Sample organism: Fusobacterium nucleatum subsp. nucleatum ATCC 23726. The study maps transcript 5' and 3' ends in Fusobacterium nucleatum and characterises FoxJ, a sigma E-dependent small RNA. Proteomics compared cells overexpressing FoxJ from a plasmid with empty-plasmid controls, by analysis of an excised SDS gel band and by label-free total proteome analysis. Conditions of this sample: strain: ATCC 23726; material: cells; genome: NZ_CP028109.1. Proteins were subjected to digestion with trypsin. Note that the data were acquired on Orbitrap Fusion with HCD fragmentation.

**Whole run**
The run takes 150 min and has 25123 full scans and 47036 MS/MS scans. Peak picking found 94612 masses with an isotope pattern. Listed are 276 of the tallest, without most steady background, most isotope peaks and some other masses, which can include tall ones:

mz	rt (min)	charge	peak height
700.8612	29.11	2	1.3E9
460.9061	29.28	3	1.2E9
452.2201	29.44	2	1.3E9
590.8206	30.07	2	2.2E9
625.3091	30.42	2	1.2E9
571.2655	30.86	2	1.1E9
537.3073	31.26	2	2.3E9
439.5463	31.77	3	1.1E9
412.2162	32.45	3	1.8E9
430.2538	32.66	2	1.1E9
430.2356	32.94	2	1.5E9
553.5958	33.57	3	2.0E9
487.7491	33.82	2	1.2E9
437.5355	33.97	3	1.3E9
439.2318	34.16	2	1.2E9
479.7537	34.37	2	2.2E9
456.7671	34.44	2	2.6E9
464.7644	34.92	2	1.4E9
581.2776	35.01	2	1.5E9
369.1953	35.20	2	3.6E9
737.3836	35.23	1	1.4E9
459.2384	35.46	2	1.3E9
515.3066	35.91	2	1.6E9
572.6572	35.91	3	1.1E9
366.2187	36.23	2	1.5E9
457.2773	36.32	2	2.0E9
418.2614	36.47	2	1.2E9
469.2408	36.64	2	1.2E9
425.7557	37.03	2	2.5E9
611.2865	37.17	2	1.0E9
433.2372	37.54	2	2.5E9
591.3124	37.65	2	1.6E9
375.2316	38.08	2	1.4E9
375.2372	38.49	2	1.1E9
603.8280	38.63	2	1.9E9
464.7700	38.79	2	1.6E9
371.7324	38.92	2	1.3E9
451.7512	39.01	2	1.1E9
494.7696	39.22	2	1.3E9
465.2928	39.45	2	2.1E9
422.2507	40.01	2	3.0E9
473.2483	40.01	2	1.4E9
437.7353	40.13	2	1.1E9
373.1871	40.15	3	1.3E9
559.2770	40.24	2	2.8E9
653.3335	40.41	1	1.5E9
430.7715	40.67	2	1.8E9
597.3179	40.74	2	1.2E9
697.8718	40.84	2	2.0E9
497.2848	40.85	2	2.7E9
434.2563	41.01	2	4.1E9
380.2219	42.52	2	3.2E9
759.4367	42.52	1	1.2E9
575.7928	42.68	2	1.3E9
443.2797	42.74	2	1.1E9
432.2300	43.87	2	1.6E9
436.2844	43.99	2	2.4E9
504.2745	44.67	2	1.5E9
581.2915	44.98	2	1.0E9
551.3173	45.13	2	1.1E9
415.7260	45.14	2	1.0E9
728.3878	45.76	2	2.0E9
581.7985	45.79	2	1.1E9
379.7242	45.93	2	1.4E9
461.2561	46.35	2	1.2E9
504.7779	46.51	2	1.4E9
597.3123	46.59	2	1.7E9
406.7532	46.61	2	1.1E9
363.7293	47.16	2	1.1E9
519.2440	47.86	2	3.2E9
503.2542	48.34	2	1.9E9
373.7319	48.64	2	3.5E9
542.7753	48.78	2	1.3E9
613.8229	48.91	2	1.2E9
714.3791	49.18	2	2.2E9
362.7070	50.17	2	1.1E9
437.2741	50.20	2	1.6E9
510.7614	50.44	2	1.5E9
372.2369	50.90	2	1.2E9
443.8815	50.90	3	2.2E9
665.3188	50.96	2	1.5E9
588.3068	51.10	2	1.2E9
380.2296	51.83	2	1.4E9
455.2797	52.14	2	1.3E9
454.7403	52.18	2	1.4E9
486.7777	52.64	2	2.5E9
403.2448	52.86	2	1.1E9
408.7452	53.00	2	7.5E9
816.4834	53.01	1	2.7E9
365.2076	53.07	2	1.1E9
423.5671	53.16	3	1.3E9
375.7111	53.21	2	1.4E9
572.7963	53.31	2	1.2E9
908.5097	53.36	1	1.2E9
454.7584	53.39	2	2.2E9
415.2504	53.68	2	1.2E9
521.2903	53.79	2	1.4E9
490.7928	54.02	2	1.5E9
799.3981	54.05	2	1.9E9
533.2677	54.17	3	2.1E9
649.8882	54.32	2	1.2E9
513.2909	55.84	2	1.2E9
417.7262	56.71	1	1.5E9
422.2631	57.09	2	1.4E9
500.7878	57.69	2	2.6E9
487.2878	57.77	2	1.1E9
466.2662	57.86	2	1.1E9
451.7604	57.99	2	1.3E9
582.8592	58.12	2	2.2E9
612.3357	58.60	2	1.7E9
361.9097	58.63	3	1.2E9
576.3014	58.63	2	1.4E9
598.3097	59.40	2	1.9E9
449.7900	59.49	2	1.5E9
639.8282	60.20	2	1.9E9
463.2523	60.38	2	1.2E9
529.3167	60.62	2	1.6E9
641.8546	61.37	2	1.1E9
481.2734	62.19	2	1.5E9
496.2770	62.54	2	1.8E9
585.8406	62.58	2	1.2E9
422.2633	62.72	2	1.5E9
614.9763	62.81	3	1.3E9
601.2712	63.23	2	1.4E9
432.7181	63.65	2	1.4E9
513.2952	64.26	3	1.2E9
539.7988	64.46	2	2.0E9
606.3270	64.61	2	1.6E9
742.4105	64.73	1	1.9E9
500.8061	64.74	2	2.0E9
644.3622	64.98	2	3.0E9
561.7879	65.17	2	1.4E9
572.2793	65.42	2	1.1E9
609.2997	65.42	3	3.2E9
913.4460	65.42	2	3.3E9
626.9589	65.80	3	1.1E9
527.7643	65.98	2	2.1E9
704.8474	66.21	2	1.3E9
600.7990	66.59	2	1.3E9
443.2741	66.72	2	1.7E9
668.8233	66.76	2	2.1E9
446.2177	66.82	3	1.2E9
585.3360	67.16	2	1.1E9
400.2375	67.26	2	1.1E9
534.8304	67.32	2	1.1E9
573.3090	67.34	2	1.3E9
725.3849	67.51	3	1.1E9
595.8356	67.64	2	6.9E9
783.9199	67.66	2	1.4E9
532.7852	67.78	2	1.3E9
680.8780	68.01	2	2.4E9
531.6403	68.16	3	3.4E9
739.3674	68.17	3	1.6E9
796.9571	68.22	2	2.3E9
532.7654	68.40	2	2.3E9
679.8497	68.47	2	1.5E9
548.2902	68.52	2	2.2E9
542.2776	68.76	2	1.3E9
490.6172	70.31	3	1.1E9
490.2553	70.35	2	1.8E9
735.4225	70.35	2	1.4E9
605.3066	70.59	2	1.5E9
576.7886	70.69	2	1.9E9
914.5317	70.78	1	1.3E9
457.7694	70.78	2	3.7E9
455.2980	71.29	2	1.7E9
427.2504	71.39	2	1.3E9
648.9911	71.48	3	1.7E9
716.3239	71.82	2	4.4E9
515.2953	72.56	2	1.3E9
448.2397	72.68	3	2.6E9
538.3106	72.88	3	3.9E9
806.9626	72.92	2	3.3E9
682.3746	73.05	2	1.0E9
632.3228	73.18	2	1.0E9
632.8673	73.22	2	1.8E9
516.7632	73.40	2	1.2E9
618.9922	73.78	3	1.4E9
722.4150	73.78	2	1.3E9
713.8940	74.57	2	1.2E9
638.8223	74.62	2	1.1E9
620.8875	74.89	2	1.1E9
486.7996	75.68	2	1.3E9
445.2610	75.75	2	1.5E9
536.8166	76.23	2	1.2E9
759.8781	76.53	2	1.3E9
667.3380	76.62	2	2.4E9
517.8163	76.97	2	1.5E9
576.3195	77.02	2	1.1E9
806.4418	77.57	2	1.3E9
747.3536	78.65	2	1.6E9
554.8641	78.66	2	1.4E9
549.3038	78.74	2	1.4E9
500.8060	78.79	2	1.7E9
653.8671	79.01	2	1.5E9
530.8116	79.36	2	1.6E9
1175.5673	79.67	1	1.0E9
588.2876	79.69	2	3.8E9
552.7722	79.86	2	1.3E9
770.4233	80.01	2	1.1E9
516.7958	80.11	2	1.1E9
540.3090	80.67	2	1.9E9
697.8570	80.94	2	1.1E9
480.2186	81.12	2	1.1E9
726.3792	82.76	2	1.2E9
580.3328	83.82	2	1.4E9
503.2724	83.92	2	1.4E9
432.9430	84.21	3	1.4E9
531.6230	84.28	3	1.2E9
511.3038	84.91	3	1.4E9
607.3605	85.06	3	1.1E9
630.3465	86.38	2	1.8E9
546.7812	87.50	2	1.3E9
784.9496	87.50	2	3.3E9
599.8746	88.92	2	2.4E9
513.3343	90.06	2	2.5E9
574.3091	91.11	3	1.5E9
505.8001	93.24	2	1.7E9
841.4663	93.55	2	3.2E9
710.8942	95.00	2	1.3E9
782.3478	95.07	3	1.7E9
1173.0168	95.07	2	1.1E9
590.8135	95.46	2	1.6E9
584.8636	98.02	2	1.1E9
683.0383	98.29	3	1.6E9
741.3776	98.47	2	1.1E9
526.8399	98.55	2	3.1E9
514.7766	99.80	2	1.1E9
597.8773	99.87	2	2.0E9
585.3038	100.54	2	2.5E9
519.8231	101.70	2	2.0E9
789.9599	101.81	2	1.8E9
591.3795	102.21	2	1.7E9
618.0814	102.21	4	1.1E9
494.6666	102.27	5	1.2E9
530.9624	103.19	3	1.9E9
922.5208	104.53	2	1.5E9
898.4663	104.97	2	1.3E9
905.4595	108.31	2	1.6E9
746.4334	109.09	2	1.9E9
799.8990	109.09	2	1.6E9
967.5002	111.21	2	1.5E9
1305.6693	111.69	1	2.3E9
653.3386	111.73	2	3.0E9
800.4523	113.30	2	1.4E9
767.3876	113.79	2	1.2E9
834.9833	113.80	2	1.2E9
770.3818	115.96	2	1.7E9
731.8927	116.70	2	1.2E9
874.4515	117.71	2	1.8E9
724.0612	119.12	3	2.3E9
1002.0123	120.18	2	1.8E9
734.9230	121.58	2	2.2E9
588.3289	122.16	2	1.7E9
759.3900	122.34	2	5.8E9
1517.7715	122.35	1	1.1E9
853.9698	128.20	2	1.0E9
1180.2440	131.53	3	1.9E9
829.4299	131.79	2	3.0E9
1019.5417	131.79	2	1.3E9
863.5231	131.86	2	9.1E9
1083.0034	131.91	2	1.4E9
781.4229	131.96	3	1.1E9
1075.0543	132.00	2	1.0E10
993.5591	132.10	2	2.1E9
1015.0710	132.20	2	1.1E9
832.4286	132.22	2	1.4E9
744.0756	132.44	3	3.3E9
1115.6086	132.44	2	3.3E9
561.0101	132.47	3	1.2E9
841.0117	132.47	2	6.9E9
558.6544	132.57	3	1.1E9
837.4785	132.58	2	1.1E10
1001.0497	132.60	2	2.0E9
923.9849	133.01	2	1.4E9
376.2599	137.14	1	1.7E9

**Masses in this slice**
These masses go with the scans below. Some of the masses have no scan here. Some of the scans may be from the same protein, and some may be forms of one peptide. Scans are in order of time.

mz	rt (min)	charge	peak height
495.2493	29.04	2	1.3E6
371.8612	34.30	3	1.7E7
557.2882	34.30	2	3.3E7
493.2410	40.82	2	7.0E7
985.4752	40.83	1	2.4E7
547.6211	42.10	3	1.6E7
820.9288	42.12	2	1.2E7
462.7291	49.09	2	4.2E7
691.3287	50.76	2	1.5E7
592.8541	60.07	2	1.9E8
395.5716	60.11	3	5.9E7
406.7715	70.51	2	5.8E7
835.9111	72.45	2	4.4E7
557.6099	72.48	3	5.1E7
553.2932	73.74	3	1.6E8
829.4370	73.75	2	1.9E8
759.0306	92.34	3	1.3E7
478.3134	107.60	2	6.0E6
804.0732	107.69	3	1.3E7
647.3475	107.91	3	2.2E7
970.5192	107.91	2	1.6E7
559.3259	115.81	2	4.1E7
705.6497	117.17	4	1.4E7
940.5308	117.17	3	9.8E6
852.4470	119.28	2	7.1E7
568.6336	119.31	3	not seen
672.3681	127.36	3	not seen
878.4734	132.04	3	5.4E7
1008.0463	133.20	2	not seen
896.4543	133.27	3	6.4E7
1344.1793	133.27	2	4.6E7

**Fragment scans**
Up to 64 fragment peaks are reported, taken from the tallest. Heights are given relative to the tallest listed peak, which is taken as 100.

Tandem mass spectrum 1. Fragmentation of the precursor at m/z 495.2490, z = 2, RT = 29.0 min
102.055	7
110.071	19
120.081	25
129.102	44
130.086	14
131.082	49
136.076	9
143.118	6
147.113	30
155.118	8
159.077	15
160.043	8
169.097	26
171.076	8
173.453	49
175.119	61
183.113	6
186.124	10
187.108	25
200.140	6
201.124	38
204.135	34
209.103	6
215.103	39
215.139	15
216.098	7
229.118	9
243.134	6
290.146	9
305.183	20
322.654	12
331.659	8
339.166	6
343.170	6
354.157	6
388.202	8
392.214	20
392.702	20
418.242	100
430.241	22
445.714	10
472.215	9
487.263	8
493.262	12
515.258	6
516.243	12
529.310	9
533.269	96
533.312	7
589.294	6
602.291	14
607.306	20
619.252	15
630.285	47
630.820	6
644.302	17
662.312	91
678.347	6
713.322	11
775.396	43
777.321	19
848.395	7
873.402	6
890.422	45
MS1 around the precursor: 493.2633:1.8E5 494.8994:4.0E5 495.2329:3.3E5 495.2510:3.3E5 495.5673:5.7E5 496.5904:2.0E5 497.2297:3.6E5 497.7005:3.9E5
Ion assignments: 102.06 = immonium E; 175.12 = y(1)+; 187.11 = a(2)+; 201.12 = DI-CO internal; 215.10 = b(2)+; 215.14 = IE-CO internal; 229.12 = DI internal; 243.13 = IE internal; 290.15 = y(2)+; 322.65 = y(5)-H2O++; 331.66 = y(5)++; 388.20 = y(6)++; 418.24 = y(3)+; 445.71 = y(7)++; 515.26 = y(4)-H2O+; 516.24 = y(4)-NH3+; 533.27 = y(4)+; 644.30 = y(5)-H2O+; 662.31 = y(5)+; 775.40 = y(6)+; 873.40 = y(7)-NH3+; 890.42 = y(7)+
Leading candidate: VDIEDKDR
Est. probability: 99%

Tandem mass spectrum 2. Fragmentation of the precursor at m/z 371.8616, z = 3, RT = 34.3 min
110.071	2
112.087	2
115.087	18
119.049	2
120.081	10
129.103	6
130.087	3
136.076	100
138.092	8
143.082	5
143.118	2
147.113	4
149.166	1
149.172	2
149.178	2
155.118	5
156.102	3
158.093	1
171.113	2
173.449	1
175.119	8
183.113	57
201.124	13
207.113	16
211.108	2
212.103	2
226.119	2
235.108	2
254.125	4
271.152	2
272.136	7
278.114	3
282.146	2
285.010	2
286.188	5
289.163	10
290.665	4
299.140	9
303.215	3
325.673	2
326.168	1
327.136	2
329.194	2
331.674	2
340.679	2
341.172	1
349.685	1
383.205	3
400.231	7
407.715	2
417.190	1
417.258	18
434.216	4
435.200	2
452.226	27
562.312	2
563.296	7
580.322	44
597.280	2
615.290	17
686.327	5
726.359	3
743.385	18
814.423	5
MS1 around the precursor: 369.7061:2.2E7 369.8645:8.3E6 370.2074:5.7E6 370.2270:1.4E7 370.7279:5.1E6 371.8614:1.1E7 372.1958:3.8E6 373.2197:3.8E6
Ion assignments: 112.09 = immonium R-NH3; 115.09 = AA-CO internal; 129.10 = y(1)-H2O+; 130.09 = y(1)-NH3+; 136.08 = immonium Y; 143.08 = AA internal; 143.12 = VA-CO internal; 147.11 = y(1)+; 171.11 = VA internal; 201.12 = a(2)+; 207.11 = AY-CO internal; 211.11 = b(2)-H2O+; 235.11 = AY internal; 271.15 = NR internal; 278.11 = YN internal; 282.15 = b(3)-H2O+; 286.19 = y(2)-NH3+; 290.67 = y(4)++; 299.14 = YY-CO internal; 303.22 = y(2)+; 327.14 = YY internal; 400.23 = y(3)-NH3+; 407.72 = y(6)++; 417.26 = y(3)+; 434.22 = YNR internal; 562.31 = y(4)-H2O+; 563.30 = y(4)-NH3+; 580.32 = y(4)+; 597.28 = YYNR internal; 726.36 = y(5)-NH3+; 743.39 = y(5)+; 814.42 = y(6)+
Leading candidate: EVAAYYNRK
Est. probability: 99%

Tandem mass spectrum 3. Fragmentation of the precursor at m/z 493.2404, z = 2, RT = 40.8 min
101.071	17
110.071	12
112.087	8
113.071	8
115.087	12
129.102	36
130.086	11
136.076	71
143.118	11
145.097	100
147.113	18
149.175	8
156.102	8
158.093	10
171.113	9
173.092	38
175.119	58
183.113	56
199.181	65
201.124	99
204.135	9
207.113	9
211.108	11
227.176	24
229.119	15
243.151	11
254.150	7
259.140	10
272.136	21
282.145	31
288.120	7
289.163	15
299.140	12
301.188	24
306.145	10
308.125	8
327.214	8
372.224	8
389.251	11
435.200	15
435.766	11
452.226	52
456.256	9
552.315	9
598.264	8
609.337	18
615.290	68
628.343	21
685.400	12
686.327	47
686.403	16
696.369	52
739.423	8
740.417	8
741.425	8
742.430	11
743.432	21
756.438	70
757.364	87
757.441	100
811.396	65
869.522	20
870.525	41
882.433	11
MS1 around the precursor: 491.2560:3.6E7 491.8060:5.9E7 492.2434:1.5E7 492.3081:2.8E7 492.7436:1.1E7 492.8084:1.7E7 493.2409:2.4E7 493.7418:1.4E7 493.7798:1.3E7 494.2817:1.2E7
Compared with scan 2, this peptide measures about 128.10 Da lighter. Shifted by that mass: scan 2's y(2)+ to 175.12 (y(1)+ here), y(3)+ to 289.16 (y(2)+ here), y(4)+ to 452.23 (y(3)+ here), y(5)+ to 615.29 (y(4)+ here), y(6)+ to 686.33 (y(5)+ here).
Ion assignments: 112.09 = immonium R-NH3; 136.08 = immonium Y; 158.09 = y(1)-NH3+; 175.12 = y(1)+; 201.12 = a(2)+; 211.11 = b(2)-H2O+; 229.12 = b(2)+; 272.14 = y(2)-NH3+; 282.15 = b(3)-H2O+; 289.16 = y(2)+; 306.15 = AAY internal; 435.20 = y(3)-NH3+; 452.23 = y(3)+; 598.26 = y(4)-NH3+; 615.29 = y(4)+; 686.33 = y(5)+; 757.36 = y(6)+
Leading candidate: EVAAYYNR
Est. probability: 99%
Probably mixed in: TADSGYLTR (2+, m/z 492.24): 173.09 = b(2)+; 288.12 = b(3)+; 389.25 = y(3)+; 552.32 = y(4)+; 609.34 = y(5)+; 696.37 = y(6)+; 811.40 = y(7)+; 882.43 = y(8)+

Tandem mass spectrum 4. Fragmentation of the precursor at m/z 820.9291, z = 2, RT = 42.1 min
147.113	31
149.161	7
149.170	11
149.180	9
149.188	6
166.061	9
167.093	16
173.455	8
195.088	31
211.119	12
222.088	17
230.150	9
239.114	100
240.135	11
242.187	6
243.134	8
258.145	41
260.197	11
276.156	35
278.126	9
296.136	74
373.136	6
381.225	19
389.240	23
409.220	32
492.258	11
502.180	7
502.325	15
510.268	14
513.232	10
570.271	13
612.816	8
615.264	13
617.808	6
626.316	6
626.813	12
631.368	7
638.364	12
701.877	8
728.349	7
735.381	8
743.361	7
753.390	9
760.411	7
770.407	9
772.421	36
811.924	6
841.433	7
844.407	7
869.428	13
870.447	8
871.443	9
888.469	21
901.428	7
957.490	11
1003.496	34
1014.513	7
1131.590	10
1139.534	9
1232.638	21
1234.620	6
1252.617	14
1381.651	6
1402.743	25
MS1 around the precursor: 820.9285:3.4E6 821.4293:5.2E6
Ion assignments: 147.11 = y(1)+; 242.19 = b(2)+; 260.20 = y(2)+; 389.24 = y(3)+; 617.81 = b(12)-H2O++; 626.81 = b(12)++; 772.42 = y(8)+; 811.92 = parent-H2O++; 841.43 = a(7)+; 869.43 = b(7)+; 1252.62 = b(12)+; 1381.65 = b(13)+
Leading candidate: LKDNNFHPGASAEIK
Est. probability: 90%

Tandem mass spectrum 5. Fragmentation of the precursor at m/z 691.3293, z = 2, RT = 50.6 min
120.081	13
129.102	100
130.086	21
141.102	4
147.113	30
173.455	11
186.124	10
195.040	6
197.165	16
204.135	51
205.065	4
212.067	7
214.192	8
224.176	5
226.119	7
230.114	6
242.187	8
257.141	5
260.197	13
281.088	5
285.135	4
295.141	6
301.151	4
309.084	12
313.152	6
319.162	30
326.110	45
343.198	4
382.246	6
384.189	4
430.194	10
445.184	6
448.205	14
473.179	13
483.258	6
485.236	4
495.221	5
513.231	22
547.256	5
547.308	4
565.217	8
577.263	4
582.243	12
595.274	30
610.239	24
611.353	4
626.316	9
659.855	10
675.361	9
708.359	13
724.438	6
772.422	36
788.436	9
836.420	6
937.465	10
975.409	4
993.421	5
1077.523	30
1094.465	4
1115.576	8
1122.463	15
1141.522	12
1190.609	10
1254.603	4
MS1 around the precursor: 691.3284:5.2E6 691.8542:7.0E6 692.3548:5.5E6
Ion assignments: 120.08 = immonium F; 129.10 = y(1)-H2O+; 130.09 = y(1)-NH3+; 147.11 = y(1)+; 195.04 = b(2)-NH3+; 212.07 = b(2)+; 226.12 = PGA internal; 230.11 = ASA internal; 242.19 = y(2)-H2O+; 260.20 = y(2)+; 309.08 = b(3)-NH3+; 313.15 = PGAS internal; 326.11 = b(3)+; 384.19 = PGASA internal; 445.18 = a(4)+; 473.18 = b(4)+; 513.23 = PGASAE internal; 547.31 = y(5)+; 582.24 = a(5)+; 610.24 = b(5)+; 772.42 = y(8)+; 975.41 = b(10)-H2O+; 993.42 = b(10)+; 1094.47 = a(11)+; 1122.46 = b(11)+
Leading candidate: N(-17.03)NNFHPGASAEIK
Est. probability: 35%
Could also be: NN(-17.03)NFHPGASAEIK 35%
The doubt is over which residue is modified.

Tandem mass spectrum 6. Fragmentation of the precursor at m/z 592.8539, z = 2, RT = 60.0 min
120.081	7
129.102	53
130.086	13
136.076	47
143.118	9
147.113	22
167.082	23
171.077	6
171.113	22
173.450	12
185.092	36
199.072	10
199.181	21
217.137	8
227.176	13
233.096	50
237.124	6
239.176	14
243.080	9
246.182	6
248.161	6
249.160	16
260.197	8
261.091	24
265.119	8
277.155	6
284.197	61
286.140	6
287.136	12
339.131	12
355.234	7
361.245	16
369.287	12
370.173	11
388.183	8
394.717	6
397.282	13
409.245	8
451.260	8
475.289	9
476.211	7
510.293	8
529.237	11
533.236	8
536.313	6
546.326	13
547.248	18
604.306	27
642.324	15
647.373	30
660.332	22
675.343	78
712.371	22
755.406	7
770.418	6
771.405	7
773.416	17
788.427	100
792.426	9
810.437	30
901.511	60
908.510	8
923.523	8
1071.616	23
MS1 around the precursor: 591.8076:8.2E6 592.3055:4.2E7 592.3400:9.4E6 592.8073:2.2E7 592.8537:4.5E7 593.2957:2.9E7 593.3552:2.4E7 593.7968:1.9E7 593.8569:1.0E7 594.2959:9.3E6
Ion assignments: 129.10 = y(1)-H2O+; 130.09 = y(1)-NH3+; 143.12 = a(2)+; 147.11 = y(1)+; 171.11 = b(2)+; 284.20 = b(3)+; 355.23 = ILAG internal; 369.29 = a(4)+; 394.72 = y(7)++; 397.28 = b(4)+; 451.26 = y(8)++; 536.31 = y(10)++; 604.31 = y(5)+; 675.34 = y(6)+; 770.42 = y(7)-H2O+; 771.41 = y(7)-NH3+; 788.43 = y(7)+; 901.51 = y(8)+; 1071.62 = y(10)+
Leading candidate: IGIILAGREDK
Est. probability: 99%
Probably mixed in: EMIYTANTIK (2+, m/z 592.30): 260.20 = y(2)+; 261.09 = b(2)+; 361.25 = y(3)+; 475.29 = y(4)+; 546.33 = y(5)+; 647.37 = y(6)+; 810.44 = y(7)+; 923.52 = y(8)+

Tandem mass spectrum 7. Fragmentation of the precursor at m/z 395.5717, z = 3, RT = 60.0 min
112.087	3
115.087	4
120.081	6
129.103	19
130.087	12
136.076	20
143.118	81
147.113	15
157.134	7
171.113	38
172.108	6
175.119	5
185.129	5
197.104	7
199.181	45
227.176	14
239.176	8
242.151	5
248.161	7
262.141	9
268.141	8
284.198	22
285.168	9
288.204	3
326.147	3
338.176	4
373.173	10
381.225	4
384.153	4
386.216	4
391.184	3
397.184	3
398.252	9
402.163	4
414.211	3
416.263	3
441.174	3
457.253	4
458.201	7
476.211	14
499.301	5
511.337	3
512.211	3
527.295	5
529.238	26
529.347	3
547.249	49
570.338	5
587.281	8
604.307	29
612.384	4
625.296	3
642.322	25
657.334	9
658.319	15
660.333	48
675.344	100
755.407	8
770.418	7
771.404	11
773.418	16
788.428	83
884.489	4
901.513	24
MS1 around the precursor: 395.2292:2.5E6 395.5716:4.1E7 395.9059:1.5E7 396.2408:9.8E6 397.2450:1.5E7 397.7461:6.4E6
Same neutral mass as scan 6, at another charge and at about the same time. Shared peaks include scan 6's b(2)+, b(3)+, y(1)+, y(5)+, y(6)+, y(7)+ and y(8)+.
Ion assignments: 112.09 = immonium R-NH3; 129.10 = y(1)-H2O+; 130.09 = y(1)-NH3+; 143.12 = a(2)+; 147.11 = y(1)+; 157.13 = LA-CO internal; 171.11 = b(2)+; 185.13 = LA internal; 199.18 = II-CO internal; 227.18 = II internal; 242.15 = LAG internal; 262.14 = y(2)+; 284.20 = b(3)+; 285.17 = AGR internal; 338.18 = y(6)++; 373.17 = y(3)-H2O+; 391.18 = y(3)+; 398.25 = LAGR internal; 414.21 = AGRE internal; 458.20 = GRED internal; 587.28 = y(5)-NH3+; 604.31 = y(5)+; 657.33 = y(6)-H2O+; 658.32 = y(6)-NH3+; 675.34 = y(6)+; 770.42 = y(7)-H2O+; 771.40 = y(7)-NH3+; 788.43 = y(7)+; 884.49 = y(8)-NH3+; 901.51 = y(8)+
Leading candidate: IGIILAGREDK
Est. probability: 99%

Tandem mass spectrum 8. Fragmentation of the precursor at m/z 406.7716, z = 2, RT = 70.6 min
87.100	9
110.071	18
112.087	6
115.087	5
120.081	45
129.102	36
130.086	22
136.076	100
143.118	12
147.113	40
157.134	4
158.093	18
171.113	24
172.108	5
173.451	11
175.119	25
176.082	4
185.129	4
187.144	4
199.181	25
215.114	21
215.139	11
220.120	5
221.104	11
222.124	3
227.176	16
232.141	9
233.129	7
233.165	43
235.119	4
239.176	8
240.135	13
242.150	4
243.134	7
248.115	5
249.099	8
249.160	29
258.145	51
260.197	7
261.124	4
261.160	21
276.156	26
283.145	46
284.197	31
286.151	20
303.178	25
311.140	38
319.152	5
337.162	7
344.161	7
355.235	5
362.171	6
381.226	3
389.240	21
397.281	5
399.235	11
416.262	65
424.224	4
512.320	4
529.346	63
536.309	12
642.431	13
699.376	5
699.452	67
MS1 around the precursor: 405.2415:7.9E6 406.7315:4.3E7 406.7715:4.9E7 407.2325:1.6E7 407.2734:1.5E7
Against scan 6, the neutral mass is about 372.16 Da lighter. Shared peaks include that scan's b(2)+, b(3)+ and b(4)+. Moved by the same mass: scan 6's y(5)+ to 232.14 (y(2)+ here), y(6)+ to 303.18 (y(3)+ here), y(7)+ to 416.26 (y(4)+ here), y(8)+ to 529.35 (y(5)+ here), y(10)+ to 699.45 (y(7)+ here).
Ion assignments: 112.09 = immonium R-NH3; 143.12 = a(2)+; 158.09 = y(1)-NH3+; 171.11 = b(2)+; 175.12 = y(1)+; 215.11 = y(2)-NH3+; 232.14 = y(2)+; 242.15 = LAG internal; 284.20 = b(3)+; 286.15 = y(3)-NH3+; 303.18 = y(3)+; 355.24 = ILAG internal; 397.28 = b(4)+; 399.24 = y(4)-NH3+; 416.26 = y(4)+; 512.32 = y(5)-NH3+; 529.35 = y(5)+; 642.43 = y(6)+; 699.45 = y(7)+
Leading candidate: IGIILAGR
Est. probability: 99%

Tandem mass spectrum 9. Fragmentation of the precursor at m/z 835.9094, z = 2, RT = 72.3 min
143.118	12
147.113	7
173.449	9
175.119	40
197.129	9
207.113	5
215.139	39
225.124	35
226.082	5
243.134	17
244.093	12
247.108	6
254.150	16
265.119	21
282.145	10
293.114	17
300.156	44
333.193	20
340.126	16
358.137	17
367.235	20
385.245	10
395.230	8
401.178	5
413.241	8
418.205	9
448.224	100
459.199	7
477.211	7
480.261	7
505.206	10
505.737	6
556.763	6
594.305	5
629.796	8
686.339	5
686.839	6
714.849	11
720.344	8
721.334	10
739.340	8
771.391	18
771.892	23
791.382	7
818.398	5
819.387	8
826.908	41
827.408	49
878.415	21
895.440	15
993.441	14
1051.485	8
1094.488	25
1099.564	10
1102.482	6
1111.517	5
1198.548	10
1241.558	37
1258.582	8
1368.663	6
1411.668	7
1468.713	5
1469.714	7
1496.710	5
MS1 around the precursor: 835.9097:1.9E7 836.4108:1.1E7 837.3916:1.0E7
Ion assignments: 175.12 = y(1)+; 215.14 = a(2)+; 225.12 = b(2)-H2O+; 226.08 = NE-H2O internal; 243.13 = b(2)+; 244.09 = NE internal; 282.15 = b(3)-H2O+; 300.16 = b(3)+; 385.25 = a(4)+; 395.23 = b(4)-H2O+; 401.18 = y(3)-NH3+; 413.24 = b(4)+; 418.21 = y(3)+; 448.22 = y(7)++; 505.74 = y(8)++; 629.80 = y(10)++; 686.34 = y(11)++; 686.84 = y(11)++ isotope; 714.85 = y(12)++; 720.34 = y(5)-NH3+; 771.39 = y(13)++; 771.89 = y(13)++ isotope; 791.38 = y(6)-NH3+; 826.91 = parent-H2O++; 827.41 = parent-H2O++ isotope; 878.42 = y(7)-NH3+; 895.44 = y(7)+; 993.44 = y(8)-NH3+; 1094.49 = y(9)-NH3+; 1111.52 = y(9)+; 1241.56 = y(10)-NH3+; 1258.58 = y(10)+; 1411.67 = y(12)-NH3+; 1468.71 = a(13)+; 1469.71 = a(13)+ isotope; 1496.71 = b(13)+
Leading candidate: ELGIFTDSAYRNER
Est. probability: 99%

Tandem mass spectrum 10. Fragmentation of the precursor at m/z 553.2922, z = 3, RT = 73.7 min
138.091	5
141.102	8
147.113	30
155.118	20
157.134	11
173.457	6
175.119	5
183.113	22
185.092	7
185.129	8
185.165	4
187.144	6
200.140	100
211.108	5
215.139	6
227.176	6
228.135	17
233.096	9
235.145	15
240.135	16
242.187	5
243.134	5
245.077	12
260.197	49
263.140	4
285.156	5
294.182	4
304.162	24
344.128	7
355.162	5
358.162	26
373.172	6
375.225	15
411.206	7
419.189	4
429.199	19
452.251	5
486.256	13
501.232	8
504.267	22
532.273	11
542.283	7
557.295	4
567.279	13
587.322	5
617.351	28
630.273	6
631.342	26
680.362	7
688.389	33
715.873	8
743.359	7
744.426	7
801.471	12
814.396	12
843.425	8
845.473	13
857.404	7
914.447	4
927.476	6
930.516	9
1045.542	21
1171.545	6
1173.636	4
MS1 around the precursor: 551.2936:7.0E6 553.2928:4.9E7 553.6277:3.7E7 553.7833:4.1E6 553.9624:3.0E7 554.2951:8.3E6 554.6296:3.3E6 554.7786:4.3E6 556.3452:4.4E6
Ion assignments: 147.11 = y(1)+; 157.13 = LA-CO internal; 185.13 = LA internal; 200.14 = a(2)+; 211.11 = b(2)-NH3+; 215.14 = EL-CO internal; 228.14 = b(2)+; 242.19 = y(2)-H2O+; 243.13 = EL internal; 245.08 = DE internal; 260.20 = y(2)+; 285.16 = b(3)+; 355.16 = EKD-H2O internal; 358.16 = DEL internal; 373.17 = EKD internal; 375.23 = y(3)+; 429.20 = DELA internal; 486.26 = y(4)-H2O+; 504.27 = y(4)+; 587.32 = y(10)++; 617.35 = y(5)+; 688.39 = y(6)+; 715.87 = y(13)++; 801.47 = y(7)+; 857.40 = b(8)+; 930.52 = y(8)+; 1045.54 = y(9)+; 1173.64 = y(10)+
Leading candidate: NLGAEKDELAIEDLK
Est. probability: 99%

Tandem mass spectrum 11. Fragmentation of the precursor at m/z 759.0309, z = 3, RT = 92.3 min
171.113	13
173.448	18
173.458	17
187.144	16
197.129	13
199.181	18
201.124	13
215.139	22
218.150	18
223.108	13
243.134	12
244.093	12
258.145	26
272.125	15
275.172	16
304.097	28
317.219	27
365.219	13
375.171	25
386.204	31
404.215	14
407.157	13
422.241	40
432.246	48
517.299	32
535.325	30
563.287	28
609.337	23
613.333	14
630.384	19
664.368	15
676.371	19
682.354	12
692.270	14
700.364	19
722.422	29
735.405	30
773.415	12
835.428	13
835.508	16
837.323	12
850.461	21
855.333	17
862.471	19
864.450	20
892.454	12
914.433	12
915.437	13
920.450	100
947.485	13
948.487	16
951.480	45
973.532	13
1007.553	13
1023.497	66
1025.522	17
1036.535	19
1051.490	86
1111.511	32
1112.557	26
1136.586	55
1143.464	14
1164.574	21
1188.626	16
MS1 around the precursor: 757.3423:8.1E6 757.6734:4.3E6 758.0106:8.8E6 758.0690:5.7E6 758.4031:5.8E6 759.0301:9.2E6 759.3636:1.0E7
Ion assignments: 201.12 = y(2)-NH3+; 218.15 = y(2)+; 365.22 = y(3)+; 422.24 = y(4)+; 535.33 = y(5)+; 613.33 = b(5)+; 664.37 = y(6)+; 682.35 = b(6)-H2O+; 700.36 = b(6)+; 735.41 = y(7)+; 864.45 = y(8)+; 892.45 = a(8)+; 920.45 = b(8)+; 951.48 = y(9)+; 1023.50 = a(9)+; 1051.49 = b(9)+; 1111.51 = y(10)+; 1136.59 = a(10)+; 1164.57 = b(10)+
Leading candidate: IRDVESYGMLC(+57.02)SEAELGFAK
Est. probability: 99%
Probably mixed in: IGVTTHLIGDEVDAGYIIEQK (3+, m/z 757.73): 171.11 = b(2)+; 275.17 = y(2)+; 404.22 = y(3)+; 517.30 = y(4)+; 609.34 = b(6)+; 630.38 = y(5)+; 722.42 = b(7)+; 835.51 = b(8)+; 1007.55 = b(10)+; 1036.54 = y(9)+

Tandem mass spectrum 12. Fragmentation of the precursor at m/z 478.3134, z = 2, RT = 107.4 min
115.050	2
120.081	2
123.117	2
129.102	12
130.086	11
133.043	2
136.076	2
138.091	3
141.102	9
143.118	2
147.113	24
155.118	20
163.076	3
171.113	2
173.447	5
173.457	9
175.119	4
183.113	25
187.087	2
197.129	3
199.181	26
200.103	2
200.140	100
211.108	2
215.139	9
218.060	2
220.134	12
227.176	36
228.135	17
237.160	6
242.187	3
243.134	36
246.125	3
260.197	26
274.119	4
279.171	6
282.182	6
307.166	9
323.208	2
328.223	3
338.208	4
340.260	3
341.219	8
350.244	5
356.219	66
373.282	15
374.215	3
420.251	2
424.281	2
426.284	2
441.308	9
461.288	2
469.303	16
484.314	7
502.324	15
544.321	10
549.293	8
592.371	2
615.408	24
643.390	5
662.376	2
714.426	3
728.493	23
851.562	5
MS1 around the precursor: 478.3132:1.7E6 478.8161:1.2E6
Ion assignments: 129.10 = y(1)-H2O+; 130.09 = y(1)-NH3+; 147.11 = y(1)+; 199.18 = LL-CO internal; 200.14 = a(2)+; 211.11 = b(2)-NH3+; 215.14 = LE-CO internal; 227.18 = LL internal; 228.14 = b(2)+; 242.19 = y(2)-H2O+; 243.13 = LE internal; 260.20 = y(2)+; 323.21 = b(3)-H2O+; 338.21 = LLE-H2O internal; 340.26 = LLL internal; 341.22 = b(3)+; 356.22 = LLE internal; 373.28 = y(3)+; 469.30 = LLLE internal; 484.31 = y(4)-H2O+; 502.32 = y(4)+; 615.41 = y(5)+; 728.49 = y(6)+
Leading candidate: NLLLEIIK
Est. probability: 45%
Could also be: NIILELIK 45%; NIILELLK 5%
Leucine and isoleucine cannot be told apart here.

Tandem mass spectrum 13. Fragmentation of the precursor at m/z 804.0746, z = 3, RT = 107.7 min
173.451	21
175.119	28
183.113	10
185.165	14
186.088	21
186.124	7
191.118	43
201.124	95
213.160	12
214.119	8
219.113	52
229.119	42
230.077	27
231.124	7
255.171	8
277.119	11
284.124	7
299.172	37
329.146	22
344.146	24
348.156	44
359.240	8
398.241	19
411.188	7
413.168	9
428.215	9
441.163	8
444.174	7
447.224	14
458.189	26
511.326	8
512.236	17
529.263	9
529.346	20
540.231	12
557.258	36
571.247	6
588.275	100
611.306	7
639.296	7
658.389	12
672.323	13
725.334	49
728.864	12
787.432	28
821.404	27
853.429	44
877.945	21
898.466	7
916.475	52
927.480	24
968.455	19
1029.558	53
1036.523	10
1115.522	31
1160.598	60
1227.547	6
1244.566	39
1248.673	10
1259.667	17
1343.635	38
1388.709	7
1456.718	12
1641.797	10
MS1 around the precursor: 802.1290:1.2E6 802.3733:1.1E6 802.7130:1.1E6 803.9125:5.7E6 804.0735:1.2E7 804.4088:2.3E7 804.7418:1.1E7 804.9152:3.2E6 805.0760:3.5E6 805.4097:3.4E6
Ion assignments: 175.12 = y(1)+; 185.17 = VI-CO internal; 186.09 = GQ internal; 186.12 = NV-CO internal; 201.12 = a(2)+; 213.16 = VI internal; 214.12 = NV internal; 229.12 = b(2)+; 230.08 = DN internal; 277.12 = EF internal; 299.17 = IGQ internal; 329.15 = DNV internal; 344.15 = b(3)+; 398.24 = VIGQ internal; 428.22 = DNVV internal; 441.16 = b(4)-NH3+; 458.19 = b(4)+; 529.26 = a(5)+; 540.23 = b(5)-NH3+; 557.26 = b(5)+; 571.25 = y(5)-NH3+; 588.28 = y(5)+; 639.30 = b(6)-NH3+; 672.32 = y(11)++; 725.33 = y(6)+; 728.86 = y(12)++; 821.40 = y(14)++; 853.43 = y(7)+; 877.95 = y(15)++; 927.48 = y(16)++; 968.46 = y(8)+; 1115.52 = y(9)+; 1227.55 = y(10)-NH3+; 1244.57 = y(10)+; 1343.64 = y(11)+; 1456.72 = y(12)+; 1641.80 = y(14)+
Leading candidate: DLDNVVIGQIVEFDKHPNSDR
Est. probability: 99%

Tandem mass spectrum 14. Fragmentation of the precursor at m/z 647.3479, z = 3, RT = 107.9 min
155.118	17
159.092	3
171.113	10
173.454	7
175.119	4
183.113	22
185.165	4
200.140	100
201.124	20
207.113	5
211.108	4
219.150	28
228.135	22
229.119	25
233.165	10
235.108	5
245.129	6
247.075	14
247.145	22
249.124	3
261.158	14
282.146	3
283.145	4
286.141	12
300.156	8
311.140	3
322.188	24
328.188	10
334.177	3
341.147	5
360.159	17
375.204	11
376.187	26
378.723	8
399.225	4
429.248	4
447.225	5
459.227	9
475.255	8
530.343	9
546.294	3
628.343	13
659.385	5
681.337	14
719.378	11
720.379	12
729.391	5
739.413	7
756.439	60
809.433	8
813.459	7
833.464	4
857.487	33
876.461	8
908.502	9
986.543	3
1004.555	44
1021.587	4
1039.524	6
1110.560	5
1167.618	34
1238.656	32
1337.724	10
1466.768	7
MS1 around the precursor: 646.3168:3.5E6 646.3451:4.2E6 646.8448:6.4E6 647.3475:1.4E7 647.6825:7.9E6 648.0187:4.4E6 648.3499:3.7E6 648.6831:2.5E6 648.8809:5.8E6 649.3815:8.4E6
Ion assignments: 171.11 = VA internal; 200.14 = a(2)+; 201.12 = VE-CO internal; 207.11 = AY-CO internal; 211.11 = b(2)-NH3+; 219.15 = FV-CO internal; 228.14 = b(2)+; 229.12 = VE internal; 233.17 = IF-CO internal; 235.11 = AY internal; 247.15 = FV internal; 249.12 = FT internal; 261.16 = IF internal; 282.15 = EVA-H2O internal; 283.15 = YF-CO internal; 300.16 = EVA internal; 311.14 = YF internal; 328.19 = VEV internal; 334.18 = VAY internal; 341.15 = PEN internal; 375.20 = b(3)+; 376.19 = FVE internal; 378.72 = y(6)++; 399.23 = VEVA internal; 429.25 = y(7)++; 475.26 = FVEV internal; 530.34 = y(4)+; 659.39 = y(5)+; 739.41 = y(6)-NH3+; 756.44 = y(6)+; 857.49 = y(7)+; 986.54 = y(8)-H2O+; 1004.56 = y(8)+; 1167.62 = y(9)+; 1238.66 = y(10)+; 1337.72 = y(11)+; 1466.77 = y(12)+
Leading candidate: NIFVEVAYFTPENIRK
Est. probability: 99%

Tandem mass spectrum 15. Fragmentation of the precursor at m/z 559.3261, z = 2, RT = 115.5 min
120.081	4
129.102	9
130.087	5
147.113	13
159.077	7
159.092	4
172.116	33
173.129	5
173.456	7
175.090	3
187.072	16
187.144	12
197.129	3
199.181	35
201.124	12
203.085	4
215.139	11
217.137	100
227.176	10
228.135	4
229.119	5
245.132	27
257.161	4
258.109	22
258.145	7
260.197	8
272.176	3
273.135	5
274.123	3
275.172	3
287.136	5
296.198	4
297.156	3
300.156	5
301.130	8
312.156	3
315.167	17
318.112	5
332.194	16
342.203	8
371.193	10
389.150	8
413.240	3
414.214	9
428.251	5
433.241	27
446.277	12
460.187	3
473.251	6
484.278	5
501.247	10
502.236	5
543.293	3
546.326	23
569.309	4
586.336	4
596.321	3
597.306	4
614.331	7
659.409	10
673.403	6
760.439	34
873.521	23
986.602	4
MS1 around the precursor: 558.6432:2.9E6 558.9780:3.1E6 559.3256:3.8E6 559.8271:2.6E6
Ion assignments: 129.10 = y(1)-H2O+; 130.09 = y(1)-NH3+; 147.11 = y(1)+; 159.09 = immonium W; 217.14 = a(2)+; 245.13 = b(2)+; 260.20 = y(2)+; 297.16 = SLN-H2O internal; 315.17 = SLN internal; 414.21 = LNW internal; 428.25 = ISLN internal; 446.28 = y(3)+; 501.25 = SLNW internal; 543.29 = y(4)-NH3+; 673.40 = y(5)+; 760.44 = y(6)+; 873.52 = y(7)+; 986.60 = y(8)+
Leading candidate: MLISLNWLK
Est. probability: 99%

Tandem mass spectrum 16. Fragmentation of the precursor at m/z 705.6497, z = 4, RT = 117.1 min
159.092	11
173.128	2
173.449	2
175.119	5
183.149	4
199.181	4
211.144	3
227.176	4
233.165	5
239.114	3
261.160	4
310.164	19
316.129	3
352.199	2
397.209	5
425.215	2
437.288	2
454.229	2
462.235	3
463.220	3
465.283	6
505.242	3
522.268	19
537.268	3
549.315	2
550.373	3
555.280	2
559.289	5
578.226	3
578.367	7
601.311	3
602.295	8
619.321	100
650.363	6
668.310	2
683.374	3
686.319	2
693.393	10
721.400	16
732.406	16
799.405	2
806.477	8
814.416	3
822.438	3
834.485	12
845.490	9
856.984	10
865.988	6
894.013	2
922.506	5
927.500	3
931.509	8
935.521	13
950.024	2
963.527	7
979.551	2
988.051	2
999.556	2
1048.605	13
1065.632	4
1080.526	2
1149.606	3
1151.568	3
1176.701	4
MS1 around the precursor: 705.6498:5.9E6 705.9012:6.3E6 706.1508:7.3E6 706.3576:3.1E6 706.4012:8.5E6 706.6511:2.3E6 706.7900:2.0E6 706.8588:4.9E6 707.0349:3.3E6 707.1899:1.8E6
Ion assignments: 175.12 = y(1)+; 183.15 = PL-CO internal; 199.18 = a(2)+; 211.14 = PL internal; 227.18 = b(2)+; 239.11 = TH internal; 310.16 = y(5)++; 352.20 = LTH internal; 397.21 = PLGE internal; 425.22 = y(3)+; 437.29 = a(4)+; 454.23 = PLGEG internal; 465.28 = b(4)+; 505.24 = y(4)-NH3+; 522.27 = y(4)+; 550.37 = a(5)+; 555.28 = PLGEGT internal; 578.37 = b(5)+; 601.31 = y(5)-H2O+; 602.30 = y(5)-NH3+; 619.32 = y(5)+; 693.39 = b(6)+; 732.41 = y(6)+; 806.48 = b(7)+; 845.49 = y(7)+; 856.98 = b(16)-H2O++; 865.99 = b(16)++; 922.51 = b(17)-H2O++; 931.51 = b(17)++; 935.52 = b(8)+; 988.05 = b(18)++; 1048.61 = b(9)+; 1176.70 = b(10)+
Leading candidate: ILTHLDIELKPLGEGTMLLIPPSYR
Est. probability: 99%
Probably mixed in: FDWEIATFINR (2+, m/z 706.35): 549.32 = y(4)+; 578.23 = b(4)+; 650.36 = y(5)+; 721.40 = y(6)+; 834.49 = y(7)+; 963.53 = y(8)+; 1149.61 = y(9)+

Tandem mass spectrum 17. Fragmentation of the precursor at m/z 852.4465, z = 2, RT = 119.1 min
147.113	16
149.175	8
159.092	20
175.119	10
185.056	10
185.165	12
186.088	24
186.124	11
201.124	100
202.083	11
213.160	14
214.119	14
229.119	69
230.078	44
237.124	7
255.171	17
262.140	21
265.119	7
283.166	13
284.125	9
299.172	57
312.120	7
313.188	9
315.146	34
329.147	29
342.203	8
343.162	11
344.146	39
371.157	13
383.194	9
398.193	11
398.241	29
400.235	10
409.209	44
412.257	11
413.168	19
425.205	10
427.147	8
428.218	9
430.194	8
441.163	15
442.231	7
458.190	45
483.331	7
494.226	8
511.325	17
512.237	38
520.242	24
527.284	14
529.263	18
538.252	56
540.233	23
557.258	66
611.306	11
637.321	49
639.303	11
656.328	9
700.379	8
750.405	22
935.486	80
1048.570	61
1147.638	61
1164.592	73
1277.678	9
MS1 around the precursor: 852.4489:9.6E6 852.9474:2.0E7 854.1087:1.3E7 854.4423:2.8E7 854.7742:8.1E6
Compared with scan 13, the neutral mass is about 706.32 Da lighter. The peaks in common include scan 13's b(2)+, b(3)+, b(4)+ and b(5)+. Moved by the same mass: that scan's y(9)+ to 409.21 (y(3)+ here), y(10)+ to 538.25 (y(4)+ here), y(11)+ to 637.32 (y(5)+ here), y(12)+ to 750.41 (y(6)+ here), y(14)+ to 935.49 (y(8)+ here).
Ion assignments: 147.11 = y(1)+; 185.17 = VI-CO internal; 186.09 = GQ internal; 186.12 = NV-CO internal; 201.12 = a(2)+; 202.08 = DN-CO internal; 213.16 = VI internal; 214.12 = NV internal; 229.12 = b(2)+; 230.08 = DN internal; 262.14 = y(2)+; 299.17 = IGQ internal; 313.19 = NVV internal; 329.15 = DNV internal; 342.20 = IVE internal; 343.16 = LDN internal; 344.15 = b(3)+; 398.24 = VIGQ internal; 409.21 = y(3)+; 412.26 = IGQI internal; 428.22 = DNVV internal; 430.19 = a(4)+; 441.16 = b(4)-NH3+; 442.23 = LDNV internal; 458.19 = b(4)+; 520.24 = y(4)-H2O+; 529.26 = a(5)+; 538.25 = y(4)+; 540.23 = b(5)-NH3+; 557.26 = b(5)+; 637.32 = y(5)+; 639.30 = b(6)-NH3+; 656.33 = b(6)+; 750.41 = y(6)+; 935.49 = y(8)+; 1048.57 = y(9)+; 1147.64 = y(10)+; 1277.68 = b(12)-H2O+
Leading candidate: DLDNVVIGQIVEFDK
Est. probability: 99%

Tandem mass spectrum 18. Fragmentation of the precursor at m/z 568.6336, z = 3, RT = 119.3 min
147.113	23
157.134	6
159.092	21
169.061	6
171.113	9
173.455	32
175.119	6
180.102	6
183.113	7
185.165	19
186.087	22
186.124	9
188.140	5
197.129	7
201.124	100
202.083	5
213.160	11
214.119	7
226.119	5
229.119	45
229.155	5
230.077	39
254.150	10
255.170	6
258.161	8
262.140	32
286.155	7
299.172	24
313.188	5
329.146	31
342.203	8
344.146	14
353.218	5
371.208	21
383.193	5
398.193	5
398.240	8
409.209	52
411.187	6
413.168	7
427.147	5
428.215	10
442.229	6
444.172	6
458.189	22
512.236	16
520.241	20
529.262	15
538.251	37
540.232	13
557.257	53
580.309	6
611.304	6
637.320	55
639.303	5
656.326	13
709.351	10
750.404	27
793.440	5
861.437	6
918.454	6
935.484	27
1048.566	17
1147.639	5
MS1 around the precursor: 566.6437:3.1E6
The same neutral mass as scan 17, at another charge and at about the same time. Shared peaks include scan 17's y(2)+, y(3)+, y(4)+, y(5)+, y(6)+, y(8)+, y(9)+ and y(10)+.
Ion assignments: 147.11 = y(1)+; 171.11 = IG internal; 185.17 = VI-CO internal; 186.09 = GQ internal; 186.12 = NV-CO internal; 201.12 = a(2)+; 202.08 = DN-CO internal; 213.16 = VI internal; 214.12 = NV internal; 229.12 = b(2)+; 230.08 = DN internal; 262.14 = y(2)+; 299.17 = IGQ internal; 313.19 = NVV internal; 329.15 = DNV internal; 342.20 = IVE internal; 344.15 = b(3)+; 398.24 = VIGQ internal; 409.21 = y(3)+; 428.22 = DNVV internal; 442.23 = LDNV internal; 458.19 = b(4)+; 520.24 = y(4)-H2O+; 529.26 = a(5)+; 538.25 = y(4)+; 540.23 = b(5)-NH3+; 557.26 = b(5)+; 637.32 = y(5)+; 639.30 = b(6)-NH3+; 656.33 = b(6)+; 750.40 = y(6)+; 861.44 = y(7)-NH3+; 918.45 = y(8)-NH3+; 935.48 = y(8)+; 1048.57 = y(9)+; 1147.64 = y(10)+
Leading candidate: DLDNVVIGQIVEFDK
Est. probability: 99%

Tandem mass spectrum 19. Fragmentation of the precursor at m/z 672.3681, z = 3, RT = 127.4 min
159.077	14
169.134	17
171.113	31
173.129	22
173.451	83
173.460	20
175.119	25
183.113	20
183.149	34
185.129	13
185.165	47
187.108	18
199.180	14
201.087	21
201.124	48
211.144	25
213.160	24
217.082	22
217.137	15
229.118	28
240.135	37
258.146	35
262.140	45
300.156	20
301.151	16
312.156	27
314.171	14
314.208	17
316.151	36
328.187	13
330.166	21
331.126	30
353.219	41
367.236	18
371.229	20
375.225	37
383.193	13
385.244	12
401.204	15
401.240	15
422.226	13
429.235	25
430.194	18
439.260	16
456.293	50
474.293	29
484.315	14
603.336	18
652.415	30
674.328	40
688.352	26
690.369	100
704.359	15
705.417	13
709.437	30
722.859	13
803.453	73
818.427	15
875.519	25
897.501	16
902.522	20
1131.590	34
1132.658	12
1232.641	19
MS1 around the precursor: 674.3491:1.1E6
Ion assignments: 171.11 = b(2)+; 240.14 = b(3)-H2O+; 258.15 = b(3)+; 262.14 = y(2)+; 300.16 = AEV internal; 312.16 = EVT-H2O internal; 314.17 = IAE internal; 314.21 = SLI internal; 316.15 = SEV internal; 328.19 = DVL internal; 330.17 = EVT internal; 331.13 = TGGD internal; 353.22 = b(4)-H2O+; 371.23 = b(4)+; 375.23 = y(3)+; 385.24 = SLIA internal; 401.20 = AEVT internal; 429.24 = VLSE internal; 474.29 = y(4)+; 484.32 = b(5)+; 603.34 = y(5)+; 690.37 = y(6)+; 803.45 = y(7)+; 902.52 = y(8)+; 1131.59 = y(11)+; 1232.64 = y(12)+
Leading candidate: AVSLIAEVTGGDVLSEVIDK
Est. probability: 99%

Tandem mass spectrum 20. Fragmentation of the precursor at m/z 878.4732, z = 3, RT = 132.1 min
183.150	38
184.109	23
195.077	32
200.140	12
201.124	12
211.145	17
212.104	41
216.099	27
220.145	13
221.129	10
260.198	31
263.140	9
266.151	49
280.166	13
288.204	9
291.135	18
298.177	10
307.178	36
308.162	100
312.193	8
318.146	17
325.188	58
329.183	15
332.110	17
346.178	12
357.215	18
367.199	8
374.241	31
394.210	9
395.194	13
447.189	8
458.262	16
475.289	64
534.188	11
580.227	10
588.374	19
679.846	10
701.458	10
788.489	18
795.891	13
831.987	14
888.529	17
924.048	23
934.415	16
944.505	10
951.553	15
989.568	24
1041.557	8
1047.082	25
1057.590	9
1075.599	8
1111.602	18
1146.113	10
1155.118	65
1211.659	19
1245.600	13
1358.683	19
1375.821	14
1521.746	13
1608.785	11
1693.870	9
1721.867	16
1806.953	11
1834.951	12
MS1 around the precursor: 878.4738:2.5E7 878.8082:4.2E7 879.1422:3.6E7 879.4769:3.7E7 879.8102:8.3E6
Ion assignments: 183.15 = PL-CO internal; 184.11 = a(2)+; 195.08 = b(2)-NH3+; 201.12 = LS internal; 211.15 = PL internal; 212.10 = b(2)+; 216.10 = TN internal; 260.20 = y(2)+; 280.17 = PLS-H2O internal; 298.18 = PLS internal; 307.18 = b(3)-H2O+; 308.16 = b(3)-NH3+; 312.19 = PTL internal; 325.19 = b(3)+; 329.18 = ITN internal; 332.11 = SED internal; 357.22 = y(3)-NH3+; 374.24 = y(3)+; 394.21 = b(4)-H2O+; 395.19 = b(4)-NH3+; 458.26 = y(4)-NH3+; 475.29 = y(4)+; 588.37 = y(5)+; 701.46 = y(6)+; 788.49 = y(7)+; 831.99 = y(14)++; 888.53 = y(15)++; 924.05 = y(16)++; 951.55 = y(8)+; 989.57 = y(17)++; 1047.08 = y(18)++; 1111.60 = y(19)++; 1146.11 = y(20)-H2O++; 1155.12 = y(20)++; 1211.66 = y(21)++; 1375.82 = y(12)+
Leading candidate: NPLSEDMAIMRPTLLYSLITNIK
Est. probability: 99%

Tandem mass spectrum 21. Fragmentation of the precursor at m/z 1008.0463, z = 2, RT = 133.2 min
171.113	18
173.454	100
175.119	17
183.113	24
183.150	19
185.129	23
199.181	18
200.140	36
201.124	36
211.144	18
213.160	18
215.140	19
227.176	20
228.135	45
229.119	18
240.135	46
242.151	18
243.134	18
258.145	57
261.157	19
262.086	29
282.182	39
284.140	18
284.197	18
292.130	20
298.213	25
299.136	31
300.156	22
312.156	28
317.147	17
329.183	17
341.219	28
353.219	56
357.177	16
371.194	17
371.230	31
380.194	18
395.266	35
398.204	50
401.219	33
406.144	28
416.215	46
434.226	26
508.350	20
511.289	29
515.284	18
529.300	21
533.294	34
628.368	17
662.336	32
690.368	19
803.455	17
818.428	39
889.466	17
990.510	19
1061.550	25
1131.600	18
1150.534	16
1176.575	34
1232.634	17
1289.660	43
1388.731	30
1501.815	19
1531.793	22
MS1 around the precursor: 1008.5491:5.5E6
Same neutral mass as scan 19, in a different charge state, but 6 min later. Recurring here: scan 19's b(2)+, b(3)+, b(4)+, y(6)+, y(7)+, y(11)+ and y(12)+.
Ion assignments: 171.11 = b(2)+; 240.14 = b(3)-H2O+; 258.15 = b(3)+; 353.22 = b(4)-H2O+; 371.23 = b(4)+; 690.37 = y(6)+; 803.46 = y(7)+; 1131.60 = y(11)+; 1232.63 = y(12)+; 1531.79 = y(15)+
Leading candidate: AVSLIAEVTGGDVLSEVIDK
Est. probability: 90%
Probably mixed in: VSASAVLVLDATAGVEVGTEK (2+, m/z 1008.55): 416.22 = b(5)+; 434.23 = y(4)+; 515.28 = b(6)+; 533.29 = y(5)+; 628.37 = b(7)+; 662.34 = y(6)+; 818.43 = y(8)+; 889.47 = y(9)+; 990.51 = y(10)+; 1061.55 = y(11)+; 1176.58 = y(12)+; 1289.66 = y(13)+; 1388.73 = y(14)+; 1501.82 = y(15)+

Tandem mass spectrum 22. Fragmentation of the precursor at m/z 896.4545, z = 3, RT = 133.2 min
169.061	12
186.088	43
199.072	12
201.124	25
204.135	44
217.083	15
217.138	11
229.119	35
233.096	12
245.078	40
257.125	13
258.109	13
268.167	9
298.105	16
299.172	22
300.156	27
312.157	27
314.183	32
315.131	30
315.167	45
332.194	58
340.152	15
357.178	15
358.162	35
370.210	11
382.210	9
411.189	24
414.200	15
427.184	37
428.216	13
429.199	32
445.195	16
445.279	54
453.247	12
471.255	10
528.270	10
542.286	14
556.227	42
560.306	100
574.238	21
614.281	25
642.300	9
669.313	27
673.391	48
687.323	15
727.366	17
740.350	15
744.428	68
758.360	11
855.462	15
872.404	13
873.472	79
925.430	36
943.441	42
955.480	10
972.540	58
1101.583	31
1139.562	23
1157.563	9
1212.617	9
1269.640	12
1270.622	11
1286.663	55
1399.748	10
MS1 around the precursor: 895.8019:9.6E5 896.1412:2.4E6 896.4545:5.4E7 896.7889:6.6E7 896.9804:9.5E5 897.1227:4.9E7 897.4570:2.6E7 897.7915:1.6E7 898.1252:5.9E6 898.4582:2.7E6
Ion assignments: 186.09 = AN internal; 199.07 = b(2)-H2O+; 201.12 = SI internal; 204.14 = y(2)+; 217.08 = b(2)+; 229.12 = ID internal; 233.10 = TM internal; 245.08 = DE internal; 257.13 = ANA internal; 258.11 = QE internal; 299.17 = IAN internal; 300.16 = VEA internal; 312.16 = b(3)-H2O+; 314.18 = y(3)-H2O+; 315.13 = GQE internal; 315.17 = y(3)-NH3+; 332.19 = y(3)+; 340.15 = IDE-H2O internal; 357.18 = QEV internal; 358.16 = IDE internal; 370.21 = IANA internal; 414.20 = GQEV internal; 427.18 = b(4)-H2O+; 428.22 = EIAN internal; 429.20 = DEIA internal; 445.20 = b(4)+; 445.28 = y(4)+; 556.23 = b(5)-H2O+; 560.31 = y(5)+; 574.24 = b(5)+; 669.31 = b(6)-H2O+; 673.39 = y(6)+; 687.32 = b(6)+; 740.35 = b(7)-H2O+; 744.43 = y(7)+; 758.36 = b(7)+; 855.46 = y(8)-H2O+; 872.40 = b(8)+; 873.47 = y(8)+; 925.43 = b(9)-H2O+; 943.44 = b(9)+; 972.54 = y(9)+; 1101.58 = y(10)+; 1139.56 = b(11)-H2O+; 1157.56 = b(11)+; 1212.62 = y(11)-NH3+; 1269.64 = y(12)-NH3+; 1286.66 = y(12)+; 1399.75 = y(13)+
Leading candidate: ESIDEIANALTMIGQEVEAIDIQGK
Est. probability: 99%

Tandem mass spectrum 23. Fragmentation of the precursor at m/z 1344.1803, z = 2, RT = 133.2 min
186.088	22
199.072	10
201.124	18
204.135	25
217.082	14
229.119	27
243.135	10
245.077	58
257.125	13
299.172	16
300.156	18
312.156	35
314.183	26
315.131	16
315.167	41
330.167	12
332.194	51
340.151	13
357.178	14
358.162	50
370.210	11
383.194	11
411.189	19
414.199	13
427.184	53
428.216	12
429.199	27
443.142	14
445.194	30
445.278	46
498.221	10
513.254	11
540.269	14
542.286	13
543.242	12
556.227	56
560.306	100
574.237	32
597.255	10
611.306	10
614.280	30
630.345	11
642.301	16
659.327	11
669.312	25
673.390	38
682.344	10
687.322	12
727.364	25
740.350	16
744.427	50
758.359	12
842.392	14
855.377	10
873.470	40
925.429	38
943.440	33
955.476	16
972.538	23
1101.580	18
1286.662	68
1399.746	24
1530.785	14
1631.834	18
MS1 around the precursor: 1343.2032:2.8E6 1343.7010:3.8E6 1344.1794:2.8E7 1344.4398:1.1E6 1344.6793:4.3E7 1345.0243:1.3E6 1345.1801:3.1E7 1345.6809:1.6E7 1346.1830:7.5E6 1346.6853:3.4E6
The same neutral mass as scan 22, at another charge and at about the same time. The peaks in common include scan 22's y(5)+, y(6)+, y(7)+, y(8)+, y(9)+, y(10)+, y(12)+ and y(13)+.
Ion assignments: 186.09 = AN internal; 199.07 = b(2)-H2O+; 201.12 = SI internal; 204.14 = y(2)+; 217.08 = b(2)+; 229.12 = ID internal; 243.14 = EI internal; 245.08 = DE internal; 257.13 = ANA internal; 299.17 = IAN internal; 300.16 = VEA internal; 312.16 = b(3)-H2O+; 314.18 = y(3)-H2O+; 315.13 = GQE internal; 315.17 = y(3)-NH3+; 330.17 = b(3)+; 332.19 = y(3)+; 340.15 = IDE-H2O internal; 357.18 = QEV internal; 358.16 = IDE internal; 370.21 = IANA internal; 414.20 = GQEV internal; 427.18 = b(4)-H2O+; 428.22 = EIAN internal; 429.20 = DEIA internal; 445.19 = b(4)+; 445.28 = y(4)+; 556.23 = b(5)-H2O+; 560.31 = y(5)+; 574.24 = b(5)+; 659.33 = a(6)+; 669.31 = b(6)-H2O+; 673.39 = y(6)+; 687.32 = b(6)+; 740.35 = b(7)-H2O+; 744.43 = y(7)+; 758.36 = b(7)+; 855.38 = b(8)-NH3+; 873.47 = y(8)+; 925.43 = b(9)-H2O+; 943.44 = b(9)+; 972.54 = y(9)+; 1101.58 = y(10)+; 1286.66 = y(12)+; 1399.75 = y(13)+; 1530.79 = y(14)+; 1631.83 = y(15)+
Leading candidate: ESIDEIANALTMIGQEVEAIDIQGK
Est. probability: 99%

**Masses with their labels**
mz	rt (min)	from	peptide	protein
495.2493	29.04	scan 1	VDIEDKDR	pheT
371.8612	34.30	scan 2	EVAAYYNRK	pheT
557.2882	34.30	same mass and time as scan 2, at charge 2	EVAAYYNRK	pheT
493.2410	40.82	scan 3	EVAAYYNR	pheT
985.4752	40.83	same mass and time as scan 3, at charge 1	EVAAYYNR	pheT
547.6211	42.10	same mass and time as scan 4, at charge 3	LKDNNFHPGASAEIK	a variant or close relative of pheT
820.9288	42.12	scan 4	LKDNNFHPGASAEIK	a variant or close relative of pheT
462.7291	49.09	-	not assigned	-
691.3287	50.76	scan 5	N(-17.03)NNFHPGASAEIK (only a guess)	a variant or close relative of pheT, if the peptide is right
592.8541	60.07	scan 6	IGIILAGREDK	a variant or close relative of pheT
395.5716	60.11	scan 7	IGIILAGREDK	a variant or close relative of pheT
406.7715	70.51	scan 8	IGIILAGR	a variant or close relative of pheT
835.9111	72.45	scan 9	ELGIFTDSAYRNER	pheT
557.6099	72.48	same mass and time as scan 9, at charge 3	ELGIFTDSAYRNER	pheT
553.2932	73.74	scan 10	NLGAEKDELAIEDLK	a variant or close relative of pheT
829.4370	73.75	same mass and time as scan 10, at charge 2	NLGAEKDELAIEDLK	a variant or close relative of pheT
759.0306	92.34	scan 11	IRDVESYGMLC(+57.02)SEAELGFAK	a variant or close relative of pheT
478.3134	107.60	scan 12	NLLLEIIK (I or L uncertain)	a variant or close relative of pheT
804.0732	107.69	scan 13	DLDNVVIGQIVEFDKHPNSDR	pheT
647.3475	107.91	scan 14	NIFVEVAYFTPENIRK	pheT
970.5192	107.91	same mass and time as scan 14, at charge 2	NIFVEVAYFTPENIRK	pheT
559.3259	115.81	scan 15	MLISLNWLK	pheT
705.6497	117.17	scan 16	ILTHLDIELKPLGEGTMLLIPPSYR	pheT
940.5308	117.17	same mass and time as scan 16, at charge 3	ILTHLDIELKPLGEGTMLLIPPSYR	pheT
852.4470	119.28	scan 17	DLDNVVIGQIVEFDK	pheT
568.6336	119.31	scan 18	DLDNVVIGQIVEFDK	pheT
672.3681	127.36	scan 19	AVSLIAEVTGGDVLSEVIDK	a variant or close relative of pheT
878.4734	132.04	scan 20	NPLSEDMAIMRPTLLYSLITNIK	a variant or close relative of pheT
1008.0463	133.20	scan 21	AVSLIAEVTGGDVLSEVIDK	a variant or close relative of pheT
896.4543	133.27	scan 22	ESIDEIANALTMIGQEVEAIDIQGK	pheT
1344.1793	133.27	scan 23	ESIDEIANALTMIGQEVEAIDIQGK	pheT

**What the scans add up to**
- Scans 1, 2, 3, 4, 6, 7, 8, 9, 10, 11, 12, 13, 14, 15, 16, 17, 18, 19, 20, 21, 22 and 23: 18 peptides of Phenylalanine--tRNA ligase beta subunit (pheT, Q8RHB5) or of its close relatives. Scan 5 may belong here too.